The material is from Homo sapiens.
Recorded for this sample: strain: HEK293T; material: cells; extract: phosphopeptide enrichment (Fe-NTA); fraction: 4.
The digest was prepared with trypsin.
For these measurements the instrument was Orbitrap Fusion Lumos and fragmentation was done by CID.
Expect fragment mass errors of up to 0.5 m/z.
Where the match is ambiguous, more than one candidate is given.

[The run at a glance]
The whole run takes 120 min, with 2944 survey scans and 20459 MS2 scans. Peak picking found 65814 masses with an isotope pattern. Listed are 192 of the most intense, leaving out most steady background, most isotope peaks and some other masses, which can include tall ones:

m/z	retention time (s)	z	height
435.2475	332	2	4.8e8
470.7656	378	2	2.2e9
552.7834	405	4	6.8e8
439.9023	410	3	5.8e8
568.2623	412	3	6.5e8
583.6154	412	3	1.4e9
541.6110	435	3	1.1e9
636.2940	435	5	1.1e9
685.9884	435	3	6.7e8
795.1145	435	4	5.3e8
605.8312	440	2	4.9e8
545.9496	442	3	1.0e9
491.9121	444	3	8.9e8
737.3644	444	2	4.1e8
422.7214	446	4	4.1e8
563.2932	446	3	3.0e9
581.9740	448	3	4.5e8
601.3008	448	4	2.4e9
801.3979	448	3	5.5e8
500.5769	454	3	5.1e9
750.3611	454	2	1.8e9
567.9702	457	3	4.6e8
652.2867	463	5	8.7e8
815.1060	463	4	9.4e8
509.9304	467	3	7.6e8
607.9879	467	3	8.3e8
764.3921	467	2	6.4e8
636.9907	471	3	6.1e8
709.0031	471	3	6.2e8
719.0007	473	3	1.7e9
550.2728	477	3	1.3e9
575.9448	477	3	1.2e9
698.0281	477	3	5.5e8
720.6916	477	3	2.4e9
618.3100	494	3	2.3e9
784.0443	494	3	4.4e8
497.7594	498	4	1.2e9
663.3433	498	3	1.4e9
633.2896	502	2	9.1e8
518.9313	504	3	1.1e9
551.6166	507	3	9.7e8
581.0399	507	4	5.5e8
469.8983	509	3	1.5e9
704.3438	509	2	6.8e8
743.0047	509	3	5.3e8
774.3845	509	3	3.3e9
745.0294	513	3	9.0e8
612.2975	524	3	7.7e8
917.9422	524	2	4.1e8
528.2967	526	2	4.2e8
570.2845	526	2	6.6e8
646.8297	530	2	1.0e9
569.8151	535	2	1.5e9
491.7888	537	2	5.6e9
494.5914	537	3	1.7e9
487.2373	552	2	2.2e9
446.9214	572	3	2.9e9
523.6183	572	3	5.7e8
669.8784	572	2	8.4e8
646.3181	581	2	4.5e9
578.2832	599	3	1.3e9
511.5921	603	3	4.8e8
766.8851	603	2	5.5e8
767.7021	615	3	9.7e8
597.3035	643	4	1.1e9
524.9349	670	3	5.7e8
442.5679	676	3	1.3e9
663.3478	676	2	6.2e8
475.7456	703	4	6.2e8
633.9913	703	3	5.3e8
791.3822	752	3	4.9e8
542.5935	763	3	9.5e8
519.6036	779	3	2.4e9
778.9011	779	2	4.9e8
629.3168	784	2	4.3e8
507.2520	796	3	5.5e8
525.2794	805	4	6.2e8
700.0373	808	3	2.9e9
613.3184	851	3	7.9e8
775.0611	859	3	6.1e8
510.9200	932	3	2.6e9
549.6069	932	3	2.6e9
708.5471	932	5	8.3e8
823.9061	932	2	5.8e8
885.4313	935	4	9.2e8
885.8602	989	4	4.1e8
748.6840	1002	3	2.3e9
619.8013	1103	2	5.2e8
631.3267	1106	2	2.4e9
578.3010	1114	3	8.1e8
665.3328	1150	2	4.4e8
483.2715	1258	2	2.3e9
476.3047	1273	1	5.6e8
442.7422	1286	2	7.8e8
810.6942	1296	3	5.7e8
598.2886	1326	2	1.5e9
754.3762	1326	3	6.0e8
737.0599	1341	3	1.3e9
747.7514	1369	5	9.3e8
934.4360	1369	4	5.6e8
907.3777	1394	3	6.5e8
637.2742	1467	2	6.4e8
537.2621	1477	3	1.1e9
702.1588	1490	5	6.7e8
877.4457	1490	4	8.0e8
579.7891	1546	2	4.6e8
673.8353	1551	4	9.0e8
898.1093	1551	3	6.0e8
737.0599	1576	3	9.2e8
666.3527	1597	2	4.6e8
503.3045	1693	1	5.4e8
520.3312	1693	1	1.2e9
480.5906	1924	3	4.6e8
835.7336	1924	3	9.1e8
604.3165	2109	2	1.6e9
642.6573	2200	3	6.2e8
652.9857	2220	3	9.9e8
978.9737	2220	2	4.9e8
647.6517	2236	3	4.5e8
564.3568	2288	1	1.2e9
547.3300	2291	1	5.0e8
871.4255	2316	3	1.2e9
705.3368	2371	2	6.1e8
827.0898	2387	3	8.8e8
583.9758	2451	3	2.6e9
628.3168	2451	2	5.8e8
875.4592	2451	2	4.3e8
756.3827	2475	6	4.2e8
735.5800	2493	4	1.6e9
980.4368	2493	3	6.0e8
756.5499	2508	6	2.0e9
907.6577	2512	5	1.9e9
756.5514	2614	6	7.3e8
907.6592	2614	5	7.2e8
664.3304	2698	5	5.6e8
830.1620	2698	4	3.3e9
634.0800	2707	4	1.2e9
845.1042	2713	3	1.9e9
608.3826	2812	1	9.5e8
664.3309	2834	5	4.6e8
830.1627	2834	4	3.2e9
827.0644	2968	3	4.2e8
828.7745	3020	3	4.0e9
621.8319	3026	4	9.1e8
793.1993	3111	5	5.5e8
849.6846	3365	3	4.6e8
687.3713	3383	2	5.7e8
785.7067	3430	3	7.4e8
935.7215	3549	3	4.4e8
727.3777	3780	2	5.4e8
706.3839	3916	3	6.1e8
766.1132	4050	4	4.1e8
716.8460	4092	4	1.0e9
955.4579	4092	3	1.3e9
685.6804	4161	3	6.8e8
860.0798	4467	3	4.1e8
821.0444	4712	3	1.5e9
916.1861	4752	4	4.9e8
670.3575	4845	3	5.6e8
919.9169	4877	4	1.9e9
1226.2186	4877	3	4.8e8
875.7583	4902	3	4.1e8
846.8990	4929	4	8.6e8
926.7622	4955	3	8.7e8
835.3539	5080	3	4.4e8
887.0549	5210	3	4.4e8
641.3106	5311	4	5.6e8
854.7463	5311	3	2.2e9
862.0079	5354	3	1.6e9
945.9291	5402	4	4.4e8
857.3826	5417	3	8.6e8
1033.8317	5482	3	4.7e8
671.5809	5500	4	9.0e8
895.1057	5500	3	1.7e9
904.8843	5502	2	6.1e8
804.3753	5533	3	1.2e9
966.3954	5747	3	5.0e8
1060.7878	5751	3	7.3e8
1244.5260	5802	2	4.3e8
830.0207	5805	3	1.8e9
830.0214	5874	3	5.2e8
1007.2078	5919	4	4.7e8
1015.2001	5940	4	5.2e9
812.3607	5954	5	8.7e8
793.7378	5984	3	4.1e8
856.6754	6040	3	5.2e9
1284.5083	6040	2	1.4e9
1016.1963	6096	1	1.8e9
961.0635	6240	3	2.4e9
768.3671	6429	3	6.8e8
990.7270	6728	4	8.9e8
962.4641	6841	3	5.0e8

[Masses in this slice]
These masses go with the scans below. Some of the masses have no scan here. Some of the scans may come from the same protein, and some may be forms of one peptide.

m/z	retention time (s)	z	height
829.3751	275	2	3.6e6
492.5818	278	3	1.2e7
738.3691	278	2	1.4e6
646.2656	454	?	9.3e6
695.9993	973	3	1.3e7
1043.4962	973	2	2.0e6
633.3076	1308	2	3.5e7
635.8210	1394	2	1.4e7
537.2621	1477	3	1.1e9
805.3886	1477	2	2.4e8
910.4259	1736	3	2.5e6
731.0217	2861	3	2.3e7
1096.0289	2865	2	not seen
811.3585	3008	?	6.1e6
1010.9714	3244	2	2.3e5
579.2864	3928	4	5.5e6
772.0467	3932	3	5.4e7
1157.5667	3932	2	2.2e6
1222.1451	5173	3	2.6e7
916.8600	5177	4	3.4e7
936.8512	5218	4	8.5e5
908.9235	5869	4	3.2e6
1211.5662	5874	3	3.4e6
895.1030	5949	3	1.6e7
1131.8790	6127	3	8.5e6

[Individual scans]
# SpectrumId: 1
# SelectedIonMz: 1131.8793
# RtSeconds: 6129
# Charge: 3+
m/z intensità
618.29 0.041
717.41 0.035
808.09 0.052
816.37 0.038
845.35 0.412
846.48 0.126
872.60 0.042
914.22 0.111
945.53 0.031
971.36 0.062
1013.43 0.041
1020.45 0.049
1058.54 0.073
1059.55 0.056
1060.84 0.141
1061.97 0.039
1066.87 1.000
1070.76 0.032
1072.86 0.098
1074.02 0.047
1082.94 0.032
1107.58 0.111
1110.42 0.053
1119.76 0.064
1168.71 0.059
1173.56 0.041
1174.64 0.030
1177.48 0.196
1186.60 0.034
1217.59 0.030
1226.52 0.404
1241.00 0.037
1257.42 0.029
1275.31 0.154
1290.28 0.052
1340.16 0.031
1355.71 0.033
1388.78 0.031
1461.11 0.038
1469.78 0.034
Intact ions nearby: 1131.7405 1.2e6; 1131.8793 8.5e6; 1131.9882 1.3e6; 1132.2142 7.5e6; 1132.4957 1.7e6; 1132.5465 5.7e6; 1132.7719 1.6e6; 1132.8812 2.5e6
Explained peaks: 618.29 y(3), 717.41 y(4), 808.09 b(11)^2+, 816.37 y(5), 845.35 b(7), 846.48 b(7) isotope, 872.60 b(12)^2+, 914.22 b(13)-H3PO4^2+, 945.53 y(6), 971.36 b(14)-H3PO4^2+, 1020.45 b(14)^2+, 1058.54 y(7), 1059.55 y(7) isotope, 1110.42 b(9)-H2O, 1119.76 b(16)-H3PO4^2+, 1173.56 y(8), 1174.64 y(8) isotope, 1177.48 y(15)-H3PO4^2+, 1226.52 y(15)^2+, 1275.31 y(16)^2+, 1290.28 b(19)-H3PO4^2+
Top candidate: (tmt)-ESGVAGDPWK(tmt)EET(ph)DT(ph)DLEVVLEK(tmt)
Probability correct: 98%

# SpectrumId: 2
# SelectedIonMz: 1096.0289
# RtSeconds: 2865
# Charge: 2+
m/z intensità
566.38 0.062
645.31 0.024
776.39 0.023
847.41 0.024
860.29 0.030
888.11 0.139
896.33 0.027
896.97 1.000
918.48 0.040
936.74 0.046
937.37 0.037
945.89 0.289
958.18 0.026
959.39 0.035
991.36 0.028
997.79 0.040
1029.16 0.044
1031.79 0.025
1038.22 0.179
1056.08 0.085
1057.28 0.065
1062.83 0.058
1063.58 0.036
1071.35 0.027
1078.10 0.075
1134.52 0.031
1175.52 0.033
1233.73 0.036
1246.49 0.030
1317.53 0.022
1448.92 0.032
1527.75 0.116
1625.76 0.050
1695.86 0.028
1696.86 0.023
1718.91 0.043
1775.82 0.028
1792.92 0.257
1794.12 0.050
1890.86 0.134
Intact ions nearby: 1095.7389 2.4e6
Explained peaks: 566.38 b(4), 645.31 y(6)-H3PO4, 776.39 b(6), 847.41 b(7), 860.29 y(8)-H3PO4, 896.97 y(18)-H3PO4^2+, 918.48 b(8), 945.89 y(18)^2+, 959.39 y(9)-H3PO4, 1134.52 b(10), 1175.52 y(11)-H3PO4, 1233.73 b(11), 1246.49 y(12)-H3PO4, 1317.53 y(13)-H3PO4, 1448.92 b(13), 1527.75 y(15)-H3PO4, 1625.76 y(15), 1695.86 y(17)-H3PO4, 1718.91 b(16)-H3PO4, 1775.82 y(17)-H2O, 1792.92 y(18)-H3PO4, 1890.86 y(18)
Top candidate: (tmt)-APPAPLAASEVTNSNS(ph)AER
Probability correct: 60%
Other candidates: (tmt)-APPAPLAASEVTNS(ph)NSAER (prob. 35%)
The peaks do not settle the modification site.

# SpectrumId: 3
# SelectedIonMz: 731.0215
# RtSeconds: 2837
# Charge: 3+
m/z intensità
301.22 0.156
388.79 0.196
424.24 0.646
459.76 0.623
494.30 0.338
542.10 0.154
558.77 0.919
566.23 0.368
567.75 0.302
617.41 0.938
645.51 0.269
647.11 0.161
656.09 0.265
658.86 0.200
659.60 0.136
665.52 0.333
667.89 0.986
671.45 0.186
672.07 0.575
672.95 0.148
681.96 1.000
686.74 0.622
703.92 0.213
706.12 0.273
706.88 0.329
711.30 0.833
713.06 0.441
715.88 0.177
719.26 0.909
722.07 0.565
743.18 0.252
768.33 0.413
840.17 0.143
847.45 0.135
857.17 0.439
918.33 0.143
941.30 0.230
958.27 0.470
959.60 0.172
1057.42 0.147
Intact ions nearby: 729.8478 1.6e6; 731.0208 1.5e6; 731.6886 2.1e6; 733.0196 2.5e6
Explained peaks: 301.22 b(1), 388.79 b(6)^2+, 494.30 b(9)-H2O^2+, 542.10 y(4), 558.77 b(10)-H2O^2+, 566.23 b(4), 567.75 b(10)^2+, 617.41 b(11)^2+, 656.09 y(5), 658.86 b(12)-H2O^2+, 667.89 b(12)^2+, 715.88 y(14)-H3PO4^2+ or b(13)-H2O^2+, 743.18 y(6), 768.33 b(14)^2+, 840.17 y(7)-NH3, 847.45 b(7), 857.17 y(7), 918.33 b(8), 941.30 y(8)-NH3, 958.27 y(8), 1057.42 y(9)
Top candidate: (tmt)-APPAPLAASEVTNSNS(ph)AER
Probability correct: 95%

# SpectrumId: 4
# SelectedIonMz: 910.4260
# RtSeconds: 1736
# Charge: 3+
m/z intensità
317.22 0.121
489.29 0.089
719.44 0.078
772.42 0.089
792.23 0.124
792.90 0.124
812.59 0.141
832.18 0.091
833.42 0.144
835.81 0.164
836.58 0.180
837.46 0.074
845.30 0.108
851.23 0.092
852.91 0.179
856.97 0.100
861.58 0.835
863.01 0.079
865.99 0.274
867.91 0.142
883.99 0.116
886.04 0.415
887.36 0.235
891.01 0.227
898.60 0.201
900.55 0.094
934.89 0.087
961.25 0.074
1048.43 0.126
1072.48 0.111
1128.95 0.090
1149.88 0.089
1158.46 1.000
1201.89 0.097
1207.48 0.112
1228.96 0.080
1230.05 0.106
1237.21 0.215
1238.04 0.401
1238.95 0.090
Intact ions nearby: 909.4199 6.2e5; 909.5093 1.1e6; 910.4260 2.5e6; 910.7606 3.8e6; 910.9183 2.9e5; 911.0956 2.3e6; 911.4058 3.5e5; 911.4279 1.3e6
Explained peaks: 317.22 b(1), 489.29 y(2), 719.44 y(4), 792.23 y(11)^2+ or b(12)-H3PO4^2+, 833.42 y(5), 835.81 y(12)^2+ or b(13)-H3PO4^2+, 900.55 y(13)^2+, 934.89 y(14)-H3PO4^2+, 1128.95 b(18)-H3PO4^2+, 1158.46 y(17)^2+, 1207.48 y(18)^2+
Top candidate: (tmt)-SPGYES(ph)ESSRYESQNTELK(tmt)
Probability correct: 65%
Other candidates: (tmt)-SPGYESESS(ph)RYESQNTELK(tmt) (prob. 10%); (tmt)-SPGYESES(ph)SRYESQNTELK(tmt) (prob. 10%); (tmt)-S(ph)PGYESESSRYESQNTELK(tmt) (prob. 5%)
The peaks do not settle the modification site.

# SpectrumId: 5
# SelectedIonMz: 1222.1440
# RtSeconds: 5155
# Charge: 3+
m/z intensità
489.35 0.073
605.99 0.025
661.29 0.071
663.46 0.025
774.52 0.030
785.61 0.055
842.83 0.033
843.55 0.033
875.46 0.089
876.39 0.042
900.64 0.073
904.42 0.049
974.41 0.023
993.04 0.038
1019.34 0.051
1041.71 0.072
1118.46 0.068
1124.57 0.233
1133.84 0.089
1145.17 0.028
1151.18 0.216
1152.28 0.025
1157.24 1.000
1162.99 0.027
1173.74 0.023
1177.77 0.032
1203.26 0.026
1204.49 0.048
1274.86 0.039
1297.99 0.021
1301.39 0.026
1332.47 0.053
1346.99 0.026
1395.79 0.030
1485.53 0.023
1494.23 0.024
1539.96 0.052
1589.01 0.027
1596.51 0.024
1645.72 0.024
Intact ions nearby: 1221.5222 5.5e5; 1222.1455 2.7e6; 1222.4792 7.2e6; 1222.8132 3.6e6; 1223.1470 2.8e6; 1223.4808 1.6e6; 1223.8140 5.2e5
Explained peaks: 489.35 y(2), 605.99 y(9)^2+, 661.29 y(4), 663.46 y(10)^2+, 774.52 y(5), 785.61 y(12)^2+, 842.83 y(13)^2+, 875.46 y(6), 876.39 y(6) isotope, 900.64 y(14)^2+, 904.42 b(6), 974.41 y(7), 1019.34 b(7), 1041.71 y(16)^2+, 1133.84 y(18)-H3PO4^2+, 1301.39 b(9), 1485.53 b(11)-H3PO4, 1539.96 b(25)-H3PO4^2+, 1596.51 b(26)-H3PO4^2+
Top candidate: (tmt)-VTETEDDS(ph)DS(ph)DS(ph)DDDEDDVHVTIGDIK(tmt)
Probability correct: 95%

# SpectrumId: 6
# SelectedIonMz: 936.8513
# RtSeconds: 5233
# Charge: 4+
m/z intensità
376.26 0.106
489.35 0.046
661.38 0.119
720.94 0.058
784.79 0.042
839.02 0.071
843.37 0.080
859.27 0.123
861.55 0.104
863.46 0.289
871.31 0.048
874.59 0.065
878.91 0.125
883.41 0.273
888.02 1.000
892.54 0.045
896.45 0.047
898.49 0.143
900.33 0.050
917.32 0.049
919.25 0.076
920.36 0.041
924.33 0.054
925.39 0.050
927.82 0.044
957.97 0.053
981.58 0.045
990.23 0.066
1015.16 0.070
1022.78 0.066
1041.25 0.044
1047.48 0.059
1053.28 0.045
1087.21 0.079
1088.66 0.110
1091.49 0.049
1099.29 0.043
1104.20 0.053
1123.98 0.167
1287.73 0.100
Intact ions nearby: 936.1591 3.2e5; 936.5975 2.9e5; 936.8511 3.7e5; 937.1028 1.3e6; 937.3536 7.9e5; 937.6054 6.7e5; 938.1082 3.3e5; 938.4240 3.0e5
Explained peaks: 376.26 y(1), 489.35 y(2), 661.38 y(4), 720.94 y(11)^2+, 900.33 y(14)^2+, 924.33 b(13)-H3PO4^2+, 957.97 y(15)^2+, 1088.66 b(15)^2+
Top candidate: (tmt)-VTET(ph)EDDS(ph)DS(ph)DS(ph)DDDEDDVHVTIGDIK(tmt)
Probability correct: 30%
Other candidates: (tmt)-VT(ph)ETEDDS(ph)DS(ph)DS(ph)DDDEDDVHVTIGDIK(tmt) (prob. 30%); (tmt)-VT(ph)ET(ph)EDDS(ph)DSDS(ph)DDDEDDVHVTIGDIK(tmt) (prob. 10%); (tmt)-VT(ph)ET(ph)EDDSDS(ph)DS(ph)DDDEDDVHVTIGDIK(tmt) (prob. 10%); something unlisted (prob. 20%)
The peaks do not settle the modification site.

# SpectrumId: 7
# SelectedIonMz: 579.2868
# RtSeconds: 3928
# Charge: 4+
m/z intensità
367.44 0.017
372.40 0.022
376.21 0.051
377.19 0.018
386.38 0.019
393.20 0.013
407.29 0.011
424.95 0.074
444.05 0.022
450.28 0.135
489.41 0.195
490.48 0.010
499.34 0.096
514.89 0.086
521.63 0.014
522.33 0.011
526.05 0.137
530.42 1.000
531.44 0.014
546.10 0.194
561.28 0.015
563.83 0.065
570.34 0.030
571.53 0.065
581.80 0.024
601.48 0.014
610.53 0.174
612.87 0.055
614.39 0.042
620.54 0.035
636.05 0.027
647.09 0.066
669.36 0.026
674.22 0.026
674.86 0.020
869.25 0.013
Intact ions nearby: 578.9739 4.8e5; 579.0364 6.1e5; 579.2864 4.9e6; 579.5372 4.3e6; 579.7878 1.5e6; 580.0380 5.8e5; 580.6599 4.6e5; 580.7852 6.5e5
Explained peaks: 376.21 y(1), 377.19 y(1) isotope, 424.95 y(3)^2+, 450.28 y(7)^3+, 489.41 y(4)^2+, 499.34 b(7)-H3PO4^2+ or y(8)^3+, 546.10 y(5)^2+, 563.83 b(8)-H3PO4^2+, 610.53 y(6)^2+, 612.87 b(8)^2+, 620.54 b(9)-H3PO4^2+, 669.36 b(9)^2+
Top candidate: (tmt)-NAS(ph)AS(ph)FQELEDK(tmt)K(tmt)
Probability correct: 99%

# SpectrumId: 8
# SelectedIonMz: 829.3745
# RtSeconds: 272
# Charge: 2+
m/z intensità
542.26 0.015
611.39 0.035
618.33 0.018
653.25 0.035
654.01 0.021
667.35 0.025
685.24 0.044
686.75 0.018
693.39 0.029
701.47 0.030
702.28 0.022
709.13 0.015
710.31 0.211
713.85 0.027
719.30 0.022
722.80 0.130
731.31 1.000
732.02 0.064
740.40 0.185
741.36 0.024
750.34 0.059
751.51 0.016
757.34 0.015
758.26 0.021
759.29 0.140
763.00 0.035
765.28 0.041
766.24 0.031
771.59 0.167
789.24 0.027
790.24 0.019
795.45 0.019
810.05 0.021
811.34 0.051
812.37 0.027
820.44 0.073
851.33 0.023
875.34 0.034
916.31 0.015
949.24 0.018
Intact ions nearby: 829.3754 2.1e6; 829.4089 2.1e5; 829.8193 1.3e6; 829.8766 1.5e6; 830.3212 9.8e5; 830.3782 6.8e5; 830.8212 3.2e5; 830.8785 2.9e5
Explained peaks: 611.39 b(3)-H3PO4, 667.35 y(5)-H2O, 685.24 y(5), 851.33 y(7)-H3PO4, 875.34 b(5)-H3PO4
Top candidate: (tmt)-RRS(ph)PS(ph)PYYSR
Probability correct: 50%
Other candidates: (tmt)-RRS(ph)PSPYYS(ph)R (prob. 35%); something unlisted (prob. 15%)
The peaks do not settle the modification site.

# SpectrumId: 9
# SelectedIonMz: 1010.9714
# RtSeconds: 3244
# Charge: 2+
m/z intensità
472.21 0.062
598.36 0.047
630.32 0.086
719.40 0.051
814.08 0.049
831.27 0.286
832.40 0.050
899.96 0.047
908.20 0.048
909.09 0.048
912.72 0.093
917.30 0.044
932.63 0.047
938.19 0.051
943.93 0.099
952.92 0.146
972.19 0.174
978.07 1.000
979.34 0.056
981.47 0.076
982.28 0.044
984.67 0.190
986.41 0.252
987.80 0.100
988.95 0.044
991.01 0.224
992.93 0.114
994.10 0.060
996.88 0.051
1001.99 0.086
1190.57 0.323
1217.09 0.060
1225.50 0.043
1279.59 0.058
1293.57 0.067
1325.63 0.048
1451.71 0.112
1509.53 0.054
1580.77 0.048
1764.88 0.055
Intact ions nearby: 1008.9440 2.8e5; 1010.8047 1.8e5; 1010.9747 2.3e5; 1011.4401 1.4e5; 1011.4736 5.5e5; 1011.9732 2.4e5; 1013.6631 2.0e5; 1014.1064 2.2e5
Explained peaks: 472.21 y(4), 598.36 y(6)-H3PO4, 630.32 b(4), 917.30 b(7)-H2O, 981.47 y(9)-H2O, 1001.99 prec-H2O^2+, 1293.57 y(13)-H3PO4, 1325.63 b(11), 1451.71 b(13)-H3PO4, 1509.53 y(15)-H3PO4, 1580.77 y(16)-H3PO4
Top candidate: (tmt)-IASEASFSSSEGS(ph)PLSR
Probability correct: 70%
Other candidates: (tmt)-IASEASFSS(ph)SEGSPLSR (prob. 10%); (tmt)-IASEAS(ph)FSSSEGSPLSR (prob. 5%); something unlisted (prob. 15%)
The peaks do not settle the modification site.

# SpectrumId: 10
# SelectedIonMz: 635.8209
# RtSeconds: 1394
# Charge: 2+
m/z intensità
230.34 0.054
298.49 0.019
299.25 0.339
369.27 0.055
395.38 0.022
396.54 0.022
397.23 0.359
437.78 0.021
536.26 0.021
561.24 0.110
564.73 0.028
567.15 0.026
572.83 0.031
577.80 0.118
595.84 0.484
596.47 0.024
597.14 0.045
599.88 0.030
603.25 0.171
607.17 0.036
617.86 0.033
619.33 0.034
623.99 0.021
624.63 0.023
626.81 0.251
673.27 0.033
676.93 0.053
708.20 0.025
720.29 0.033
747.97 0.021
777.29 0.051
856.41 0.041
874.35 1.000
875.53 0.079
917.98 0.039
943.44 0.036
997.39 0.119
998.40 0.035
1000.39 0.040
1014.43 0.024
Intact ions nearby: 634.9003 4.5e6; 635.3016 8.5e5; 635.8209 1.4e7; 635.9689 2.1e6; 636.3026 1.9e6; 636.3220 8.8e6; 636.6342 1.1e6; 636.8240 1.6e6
Explained peaks: 369.27 a(1), 397.23 b(1), 437.78 y(8)^2+, 567.15 y(5), 626.81 prec-H2O^2+, 777.29 y(7), 856.41 y(8)-H2O, 874.35 y(8), 875.53 y(8) isotope
Top candidate: (tmt)-S(ph)PPLATGYR
Probability correct: 99%

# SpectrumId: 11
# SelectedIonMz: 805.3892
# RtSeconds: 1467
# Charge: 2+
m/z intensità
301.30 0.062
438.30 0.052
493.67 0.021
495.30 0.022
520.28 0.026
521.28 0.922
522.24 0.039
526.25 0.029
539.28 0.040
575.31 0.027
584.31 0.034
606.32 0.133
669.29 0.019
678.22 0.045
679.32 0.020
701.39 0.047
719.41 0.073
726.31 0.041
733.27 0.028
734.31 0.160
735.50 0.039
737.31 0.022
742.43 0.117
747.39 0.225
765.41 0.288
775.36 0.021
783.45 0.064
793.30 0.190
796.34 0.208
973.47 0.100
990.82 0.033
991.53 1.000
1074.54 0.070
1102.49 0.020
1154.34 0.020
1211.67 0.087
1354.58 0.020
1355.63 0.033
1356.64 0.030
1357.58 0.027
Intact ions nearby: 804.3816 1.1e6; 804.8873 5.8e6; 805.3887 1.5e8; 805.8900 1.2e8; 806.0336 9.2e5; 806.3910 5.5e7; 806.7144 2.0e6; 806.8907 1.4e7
Explained peaks: 301.30 b(1), 438.30 b(2), 521.28 b(3)-H2O, 522.24 b(3)-H2O isotope, 526.25 y(4), 539.28 b(3), 575.31 b(9)-H3PO4^2+, 606.32 y(11)-H3PO4^2+, 669.29 b(11)-H3PO4^2+, 719.41 b(5)-H3PO4, 775.36 y(7)-H2O, 793.30 y(7), 796.34 prec-H2O^2+, 973.47 y(9)-H3PO4, 1074.54 y(10)-H3PO4, 1211.67 y(11)-H3PO4
Top candidate: (tmt)-AHTPT(ph)PGIYMGR
Probability correct: 90%
Other candidates: (tmt)-AHT(ph)PTPGIYMGR (prob. 10%)
The peaks do not settle the modification site.

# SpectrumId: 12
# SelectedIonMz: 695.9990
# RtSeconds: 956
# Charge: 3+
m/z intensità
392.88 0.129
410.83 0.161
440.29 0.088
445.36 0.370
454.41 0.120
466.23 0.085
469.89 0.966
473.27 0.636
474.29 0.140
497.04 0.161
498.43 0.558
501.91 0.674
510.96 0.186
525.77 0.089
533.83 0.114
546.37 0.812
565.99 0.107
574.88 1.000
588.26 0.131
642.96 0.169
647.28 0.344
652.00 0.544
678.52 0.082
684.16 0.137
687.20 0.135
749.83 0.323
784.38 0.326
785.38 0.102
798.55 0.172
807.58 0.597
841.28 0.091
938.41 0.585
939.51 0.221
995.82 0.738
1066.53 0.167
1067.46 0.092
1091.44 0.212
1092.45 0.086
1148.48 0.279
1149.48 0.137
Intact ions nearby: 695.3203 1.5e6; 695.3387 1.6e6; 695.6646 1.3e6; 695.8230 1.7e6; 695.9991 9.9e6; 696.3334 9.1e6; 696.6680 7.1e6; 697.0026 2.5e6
Explained peaks: 392.88 y(7)^2+, 410.83 b(5)^2+, 469.89 y(9)^2+, 473.27 y(4), 474.29 y(4) isotope, 498.43 y(10)^2+, 510.96 b(7)^2+, 525.77 b(9)-H3PO4^2+, 533.83 y(11)^2+, 546.37 b(8)^2+, 565.99 b(9)-H2O^2+, 574.88 b(9)^2+, 588.26 y(5), 642.96 b(11)-H2O^2+, 652.00 b(11)^2+, 687.20 y(6), 749.83 b(13)^2+, 784.38 y(7), 785.38 y(7) isotope, 798.55 b(14)-H2O^2+, 807.58 b(14)^2+, 841.28 y(8), 938.41 y(9), 939.51 y(9) isotope, 1066.53 y(11), 1067.46 y(11) isotope, 1091.44 b(8), 1092.45 b(8) isotope, 1148.48 b(9), 1149.48 b(9) isotope
Top candidate: (tmt)-SHS(ph)QASLAGPGPVDPSNR
Probability correct: 50%
Other candidates: (tmt)-S(ph)HSQASLAGPGPVDPSNR (prob. 30%); (tmt)-SHSQAS(ph)LAGPGPVDPSNR (prob. 20%)
The peaks do not settle the modification site.

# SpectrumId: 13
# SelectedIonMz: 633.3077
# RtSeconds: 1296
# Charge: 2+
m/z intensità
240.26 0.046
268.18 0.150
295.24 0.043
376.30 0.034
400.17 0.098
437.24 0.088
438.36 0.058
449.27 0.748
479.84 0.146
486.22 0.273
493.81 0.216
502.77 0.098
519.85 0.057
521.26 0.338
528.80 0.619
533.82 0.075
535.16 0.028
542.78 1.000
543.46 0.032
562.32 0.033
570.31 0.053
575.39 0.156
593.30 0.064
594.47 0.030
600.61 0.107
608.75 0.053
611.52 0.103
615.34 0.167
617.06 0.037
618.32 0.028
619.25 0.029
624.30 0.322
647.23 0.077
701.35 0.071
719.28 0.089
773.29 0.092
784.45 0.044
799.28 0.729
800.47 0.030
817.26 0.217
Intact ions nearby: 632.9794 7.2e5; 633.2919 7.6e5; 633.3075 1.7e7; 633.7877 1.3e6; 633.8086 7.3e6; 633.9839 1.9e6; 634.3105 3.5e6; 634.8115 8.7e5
Explained peaks: 295.24 y(2), 437.24 b(7)-H3PO4^2+, 449.27 y(4), 486.22 b(7)^2+, 493.81 b(8)-H3PO4^2+, 521.26 b(3)-H3PO4, 542.78 b(8)^2+, 618.32 b(4)-H3PO4, 619.25 b(3), 624.30 prec-H2O^2+, 647.23 y(6), 719.28 b(5)-H3PO4, 799.28 b(5)-H2O, 800.47 b(5)-H2O isotope, 817.26 b(5)
Top candidate: (tmt)-AHT(ph)PTPGIY
Probability correct: 99%

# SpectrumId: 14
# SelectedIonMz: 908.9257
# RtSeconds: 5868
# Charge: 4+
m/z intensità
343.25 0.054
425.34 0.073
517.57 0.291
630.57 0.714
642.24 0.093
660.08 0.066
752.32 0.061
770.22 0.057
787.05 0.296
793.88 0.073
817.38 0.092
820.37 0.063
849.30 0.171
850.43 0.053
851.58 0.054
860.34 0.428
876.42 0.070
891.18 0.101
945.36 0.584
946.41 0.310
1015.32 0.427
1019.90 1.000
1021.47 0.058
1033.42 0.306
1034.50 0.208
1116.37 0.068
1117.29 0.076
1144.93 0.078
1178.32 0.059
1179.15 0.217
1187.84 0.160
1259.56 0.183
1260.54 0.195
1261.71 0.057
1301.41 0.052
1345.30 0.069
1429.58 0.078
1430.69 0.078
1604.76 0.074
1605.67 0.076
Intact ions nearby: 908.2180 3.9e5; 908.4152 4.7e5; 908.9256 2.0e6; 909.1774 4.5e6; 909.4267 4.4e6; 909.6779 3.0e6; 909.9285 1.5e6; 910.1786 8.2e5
Explained peaks: 343.25 b(1), 425.34 y(7)^2+, 517.57 y(9)^2+, 630.57 y(11)^2+, 752.32 y(6), 787.05 y(14)^2+, 817.38 b(5), 849.30 y(7), 850.43 y(7) isotope, 945.36 b(6), 946.41 b(6) isotope, 1015.32 y(18)^2+, 1033.42 y(9), 1034.50 y(9) isotope, 1178.32 b(19)-H2O^2+, 1187.84 b(19)^2+, 1259.56 y(11), 1301.41 b(9)-NH3, 1429.58 b(10)-NH3, 1430.69 b(10)-NH3 isotope, 1604.76 b(12), 1605.67 b(12) isotope
Top candidate: (tmt)-IPS(ph)PLQPEM(ox)QGTPDDEPSEPEPSPSTLIYR
Probability correct: 90%

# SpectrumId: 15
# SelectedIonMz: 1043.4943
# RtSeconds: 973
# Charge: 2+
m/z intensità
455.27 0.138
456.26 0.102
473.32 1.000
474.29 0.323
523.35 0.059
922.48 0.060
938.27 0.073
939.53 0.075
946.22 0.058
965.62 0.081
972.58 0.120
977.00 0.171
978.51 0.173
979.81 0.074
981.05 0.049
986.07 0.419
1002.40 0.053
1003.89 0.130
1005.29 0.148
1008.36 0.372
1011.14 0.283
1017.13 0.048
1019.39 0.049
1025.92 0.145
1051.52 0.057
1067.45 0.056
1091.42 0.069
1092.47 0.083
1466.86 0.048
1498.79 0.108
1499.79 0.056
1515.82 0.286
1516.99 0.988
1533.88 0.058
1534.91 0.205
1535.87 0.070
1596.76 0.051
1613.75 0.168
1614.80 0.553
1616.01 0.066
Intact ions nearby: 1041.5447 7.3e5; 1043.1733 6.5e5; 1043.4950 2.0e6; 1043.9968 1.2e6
Explained peaks: 455.27 y(4)-H2O, 473.32 y(4), 474.29 y(4) isotope, 523.35 b(3)-H3PO4, 922.48 b(7)-H3PO4, 978.51 y(10)-NH3, 1002.40 b(7)-H2O, 1091.42 b(8), 1498.79 b(13), 1499.79 b(13) isotope, 1515.82 b(14)-H3PO4, 1534.91 y(16)-H3PO4, 1535.87 y(16)-H3PO4 isotope, 1596.76 b(14)-NH3, 1613.75 b(14)
Top candidate: (tmt)-SHS(ph)QASLAGPGPVDPSNR
Probability correct: 50%
Other candidates: (tmt)-SHSQAS(ph)LAGPGPVDPSNR (prob. 25%); (tmt)-S(ph)HSQASLAGPGPVDPSNR (prob. 10%)
The peaks do not settle the modification site.

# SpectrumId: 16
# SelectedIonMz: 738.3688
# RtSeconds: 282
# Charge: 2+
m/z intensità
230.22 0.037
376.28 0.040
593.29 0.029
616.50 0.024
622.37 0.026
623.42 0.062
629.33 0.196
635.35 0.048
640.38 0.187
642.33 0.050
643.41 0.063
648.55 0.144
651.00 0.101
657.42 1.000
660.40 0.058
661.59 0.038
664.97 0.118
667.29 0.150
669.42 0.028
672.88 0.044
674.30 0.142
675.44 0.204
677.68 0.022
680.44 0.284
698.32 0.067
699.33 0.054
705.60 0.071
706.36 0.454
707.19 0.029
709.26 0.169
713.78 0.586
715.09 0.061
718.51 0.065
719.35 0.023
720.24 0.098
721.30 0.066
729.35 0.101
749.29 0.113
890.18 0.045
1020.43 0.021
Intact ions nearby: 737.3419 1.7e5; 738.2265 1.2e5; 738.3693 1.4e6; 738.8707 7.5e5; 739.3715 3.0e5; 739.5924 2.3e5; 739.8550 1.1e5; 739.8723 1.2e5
Explained peaks: 376.28 y(1), 593.29 b(3), 629.33 y(3), 680.44 b(4), 698.32 y(4)-H3PO4, 729.35 prec-H2O^2+, 749.29 b(5)-H3PO4
Top candidate: (tmt)-SM(ox)ESS(ph)PRK(tmt)
Probability correct: 90%

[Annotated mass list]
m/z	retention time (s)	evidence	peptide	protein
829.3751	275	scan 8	(tmt)-RRS(ph)PS(ph)PYYSR (site uncertain)	TRA2A (or a close relative)
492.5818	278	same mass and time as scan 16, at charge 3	(tmt)-SM(ox)ESS(ph)PRK(tmt)	KNOP1
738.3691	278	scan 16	(tmt)-SM(ox)ESS(ph)PRK(tmt)	KNOP1
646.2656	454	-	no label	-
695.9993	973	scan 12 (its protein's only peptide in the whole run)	(tmt)-SHS(ph)QASLAGPGPVDPSNR (site uncertain)	CGN (rests on one peptide)
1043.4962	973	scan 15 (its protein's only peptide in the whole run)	(tmt)-SHS(ph)QASLAGPGPVDPSNR (site uncertain)	CGN (rests on one peptide)
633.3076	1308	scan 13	(tmt)-AHT(ph)PTPGIY	TRA2A
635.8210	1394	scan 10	(tmt)-S(ph)PPLATGYR	RBM23
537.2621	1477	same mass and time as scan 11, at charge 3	(tmt)-AHTPT(ph)PGIYMGR (site uncertain)	TRA2A
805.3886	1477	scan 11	(tmt)-AHTPT(ph)PGIYMGR (site uncertain)	TRA2A
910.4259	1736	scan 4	(tmt)-SPGYES(ph)ESSRYESQNTELK(tmt) (site uncertain)	ZNF768
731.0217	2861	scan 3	(tmt)-APPAPLAASEVTNSNS(ph)AER	LEMD3
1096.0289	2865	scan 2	(tmt)-APPAPLAASEVTNSNS(ph)AER (site uncertain)	LEMD3
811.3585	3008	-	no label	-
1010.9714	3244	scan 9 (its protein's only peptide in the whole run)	(tmt)-IASEASFSSSEGS(ph)PLSR (uncertain)	KIZ, if the peptide is right (rests on one peptide)
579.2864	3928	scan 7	(tmt)-NAS(ph)AS(ph)FQELEDK(tmt)K(tmt)	DNAJC2
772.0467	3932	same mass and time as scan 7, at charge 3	(tmt)-NAS(ph)AS(ph)FQELEDK(tmt)K(tmt)	DNAJC2
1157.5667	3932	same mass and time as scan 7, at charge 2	(tmt)-NAS(ph)AS(ph)FQELEDK(tmt)K(tmt)	DNAJC2
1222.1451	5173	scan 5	(tmt)-VTETEDDS(ph)DS(ph)DS(ph)DDDEDDVHVTIGDIK(tmt)	FIP1L1
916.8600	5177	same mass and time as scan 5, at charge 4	(tmt)-VTETEDDS(ph)DS(ph)DS(ph)DDDEDDVHVTIGDIK(tmt)	FIP1L1
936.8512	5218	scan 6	(tmt)-VTET(ph)EDDS(ph)DS(ph)DS(ph)DDDEDDVHVTIGDIK(tmt) (only a guess)	FIP1L1, if the peptide is right
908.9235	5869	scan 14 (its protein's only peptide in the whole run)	(tmt)-IPS(ph)PLQPEM(ox)QGTPDDEPSEPEPSPSTLIYR	LIN37 (rests on one peptide)
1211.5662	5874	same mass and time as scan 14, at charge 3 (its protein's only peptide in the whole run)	(tmt)-IPS(ph)PLQPEM(ox)QGTPDDEPSEPEPSPSTLIYR	LIN37 (rests on one peptide)
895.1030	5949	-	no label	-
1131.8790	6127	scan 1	(tmt)-ESGVAGDPWK(tmt)EET(ph)DT(ph)DLEVVLEK(tmt)	KNOP1

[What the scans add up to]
- Scans 1 and 16: 2 peptides of Lysine-rich nucleolar protein 1 (KNOP1, Q1ED39). These scans cover residues 234-241 and 296-318 of its 458 residues.
- Scans 8, 11 and 13: 3 peptides of Transformer-2 protein homolog alpha (TRA2A, Q13595). These scans cover residues 200-211 and 258-267 of its 282 residues. 1 of the peptides could also come from a close relative.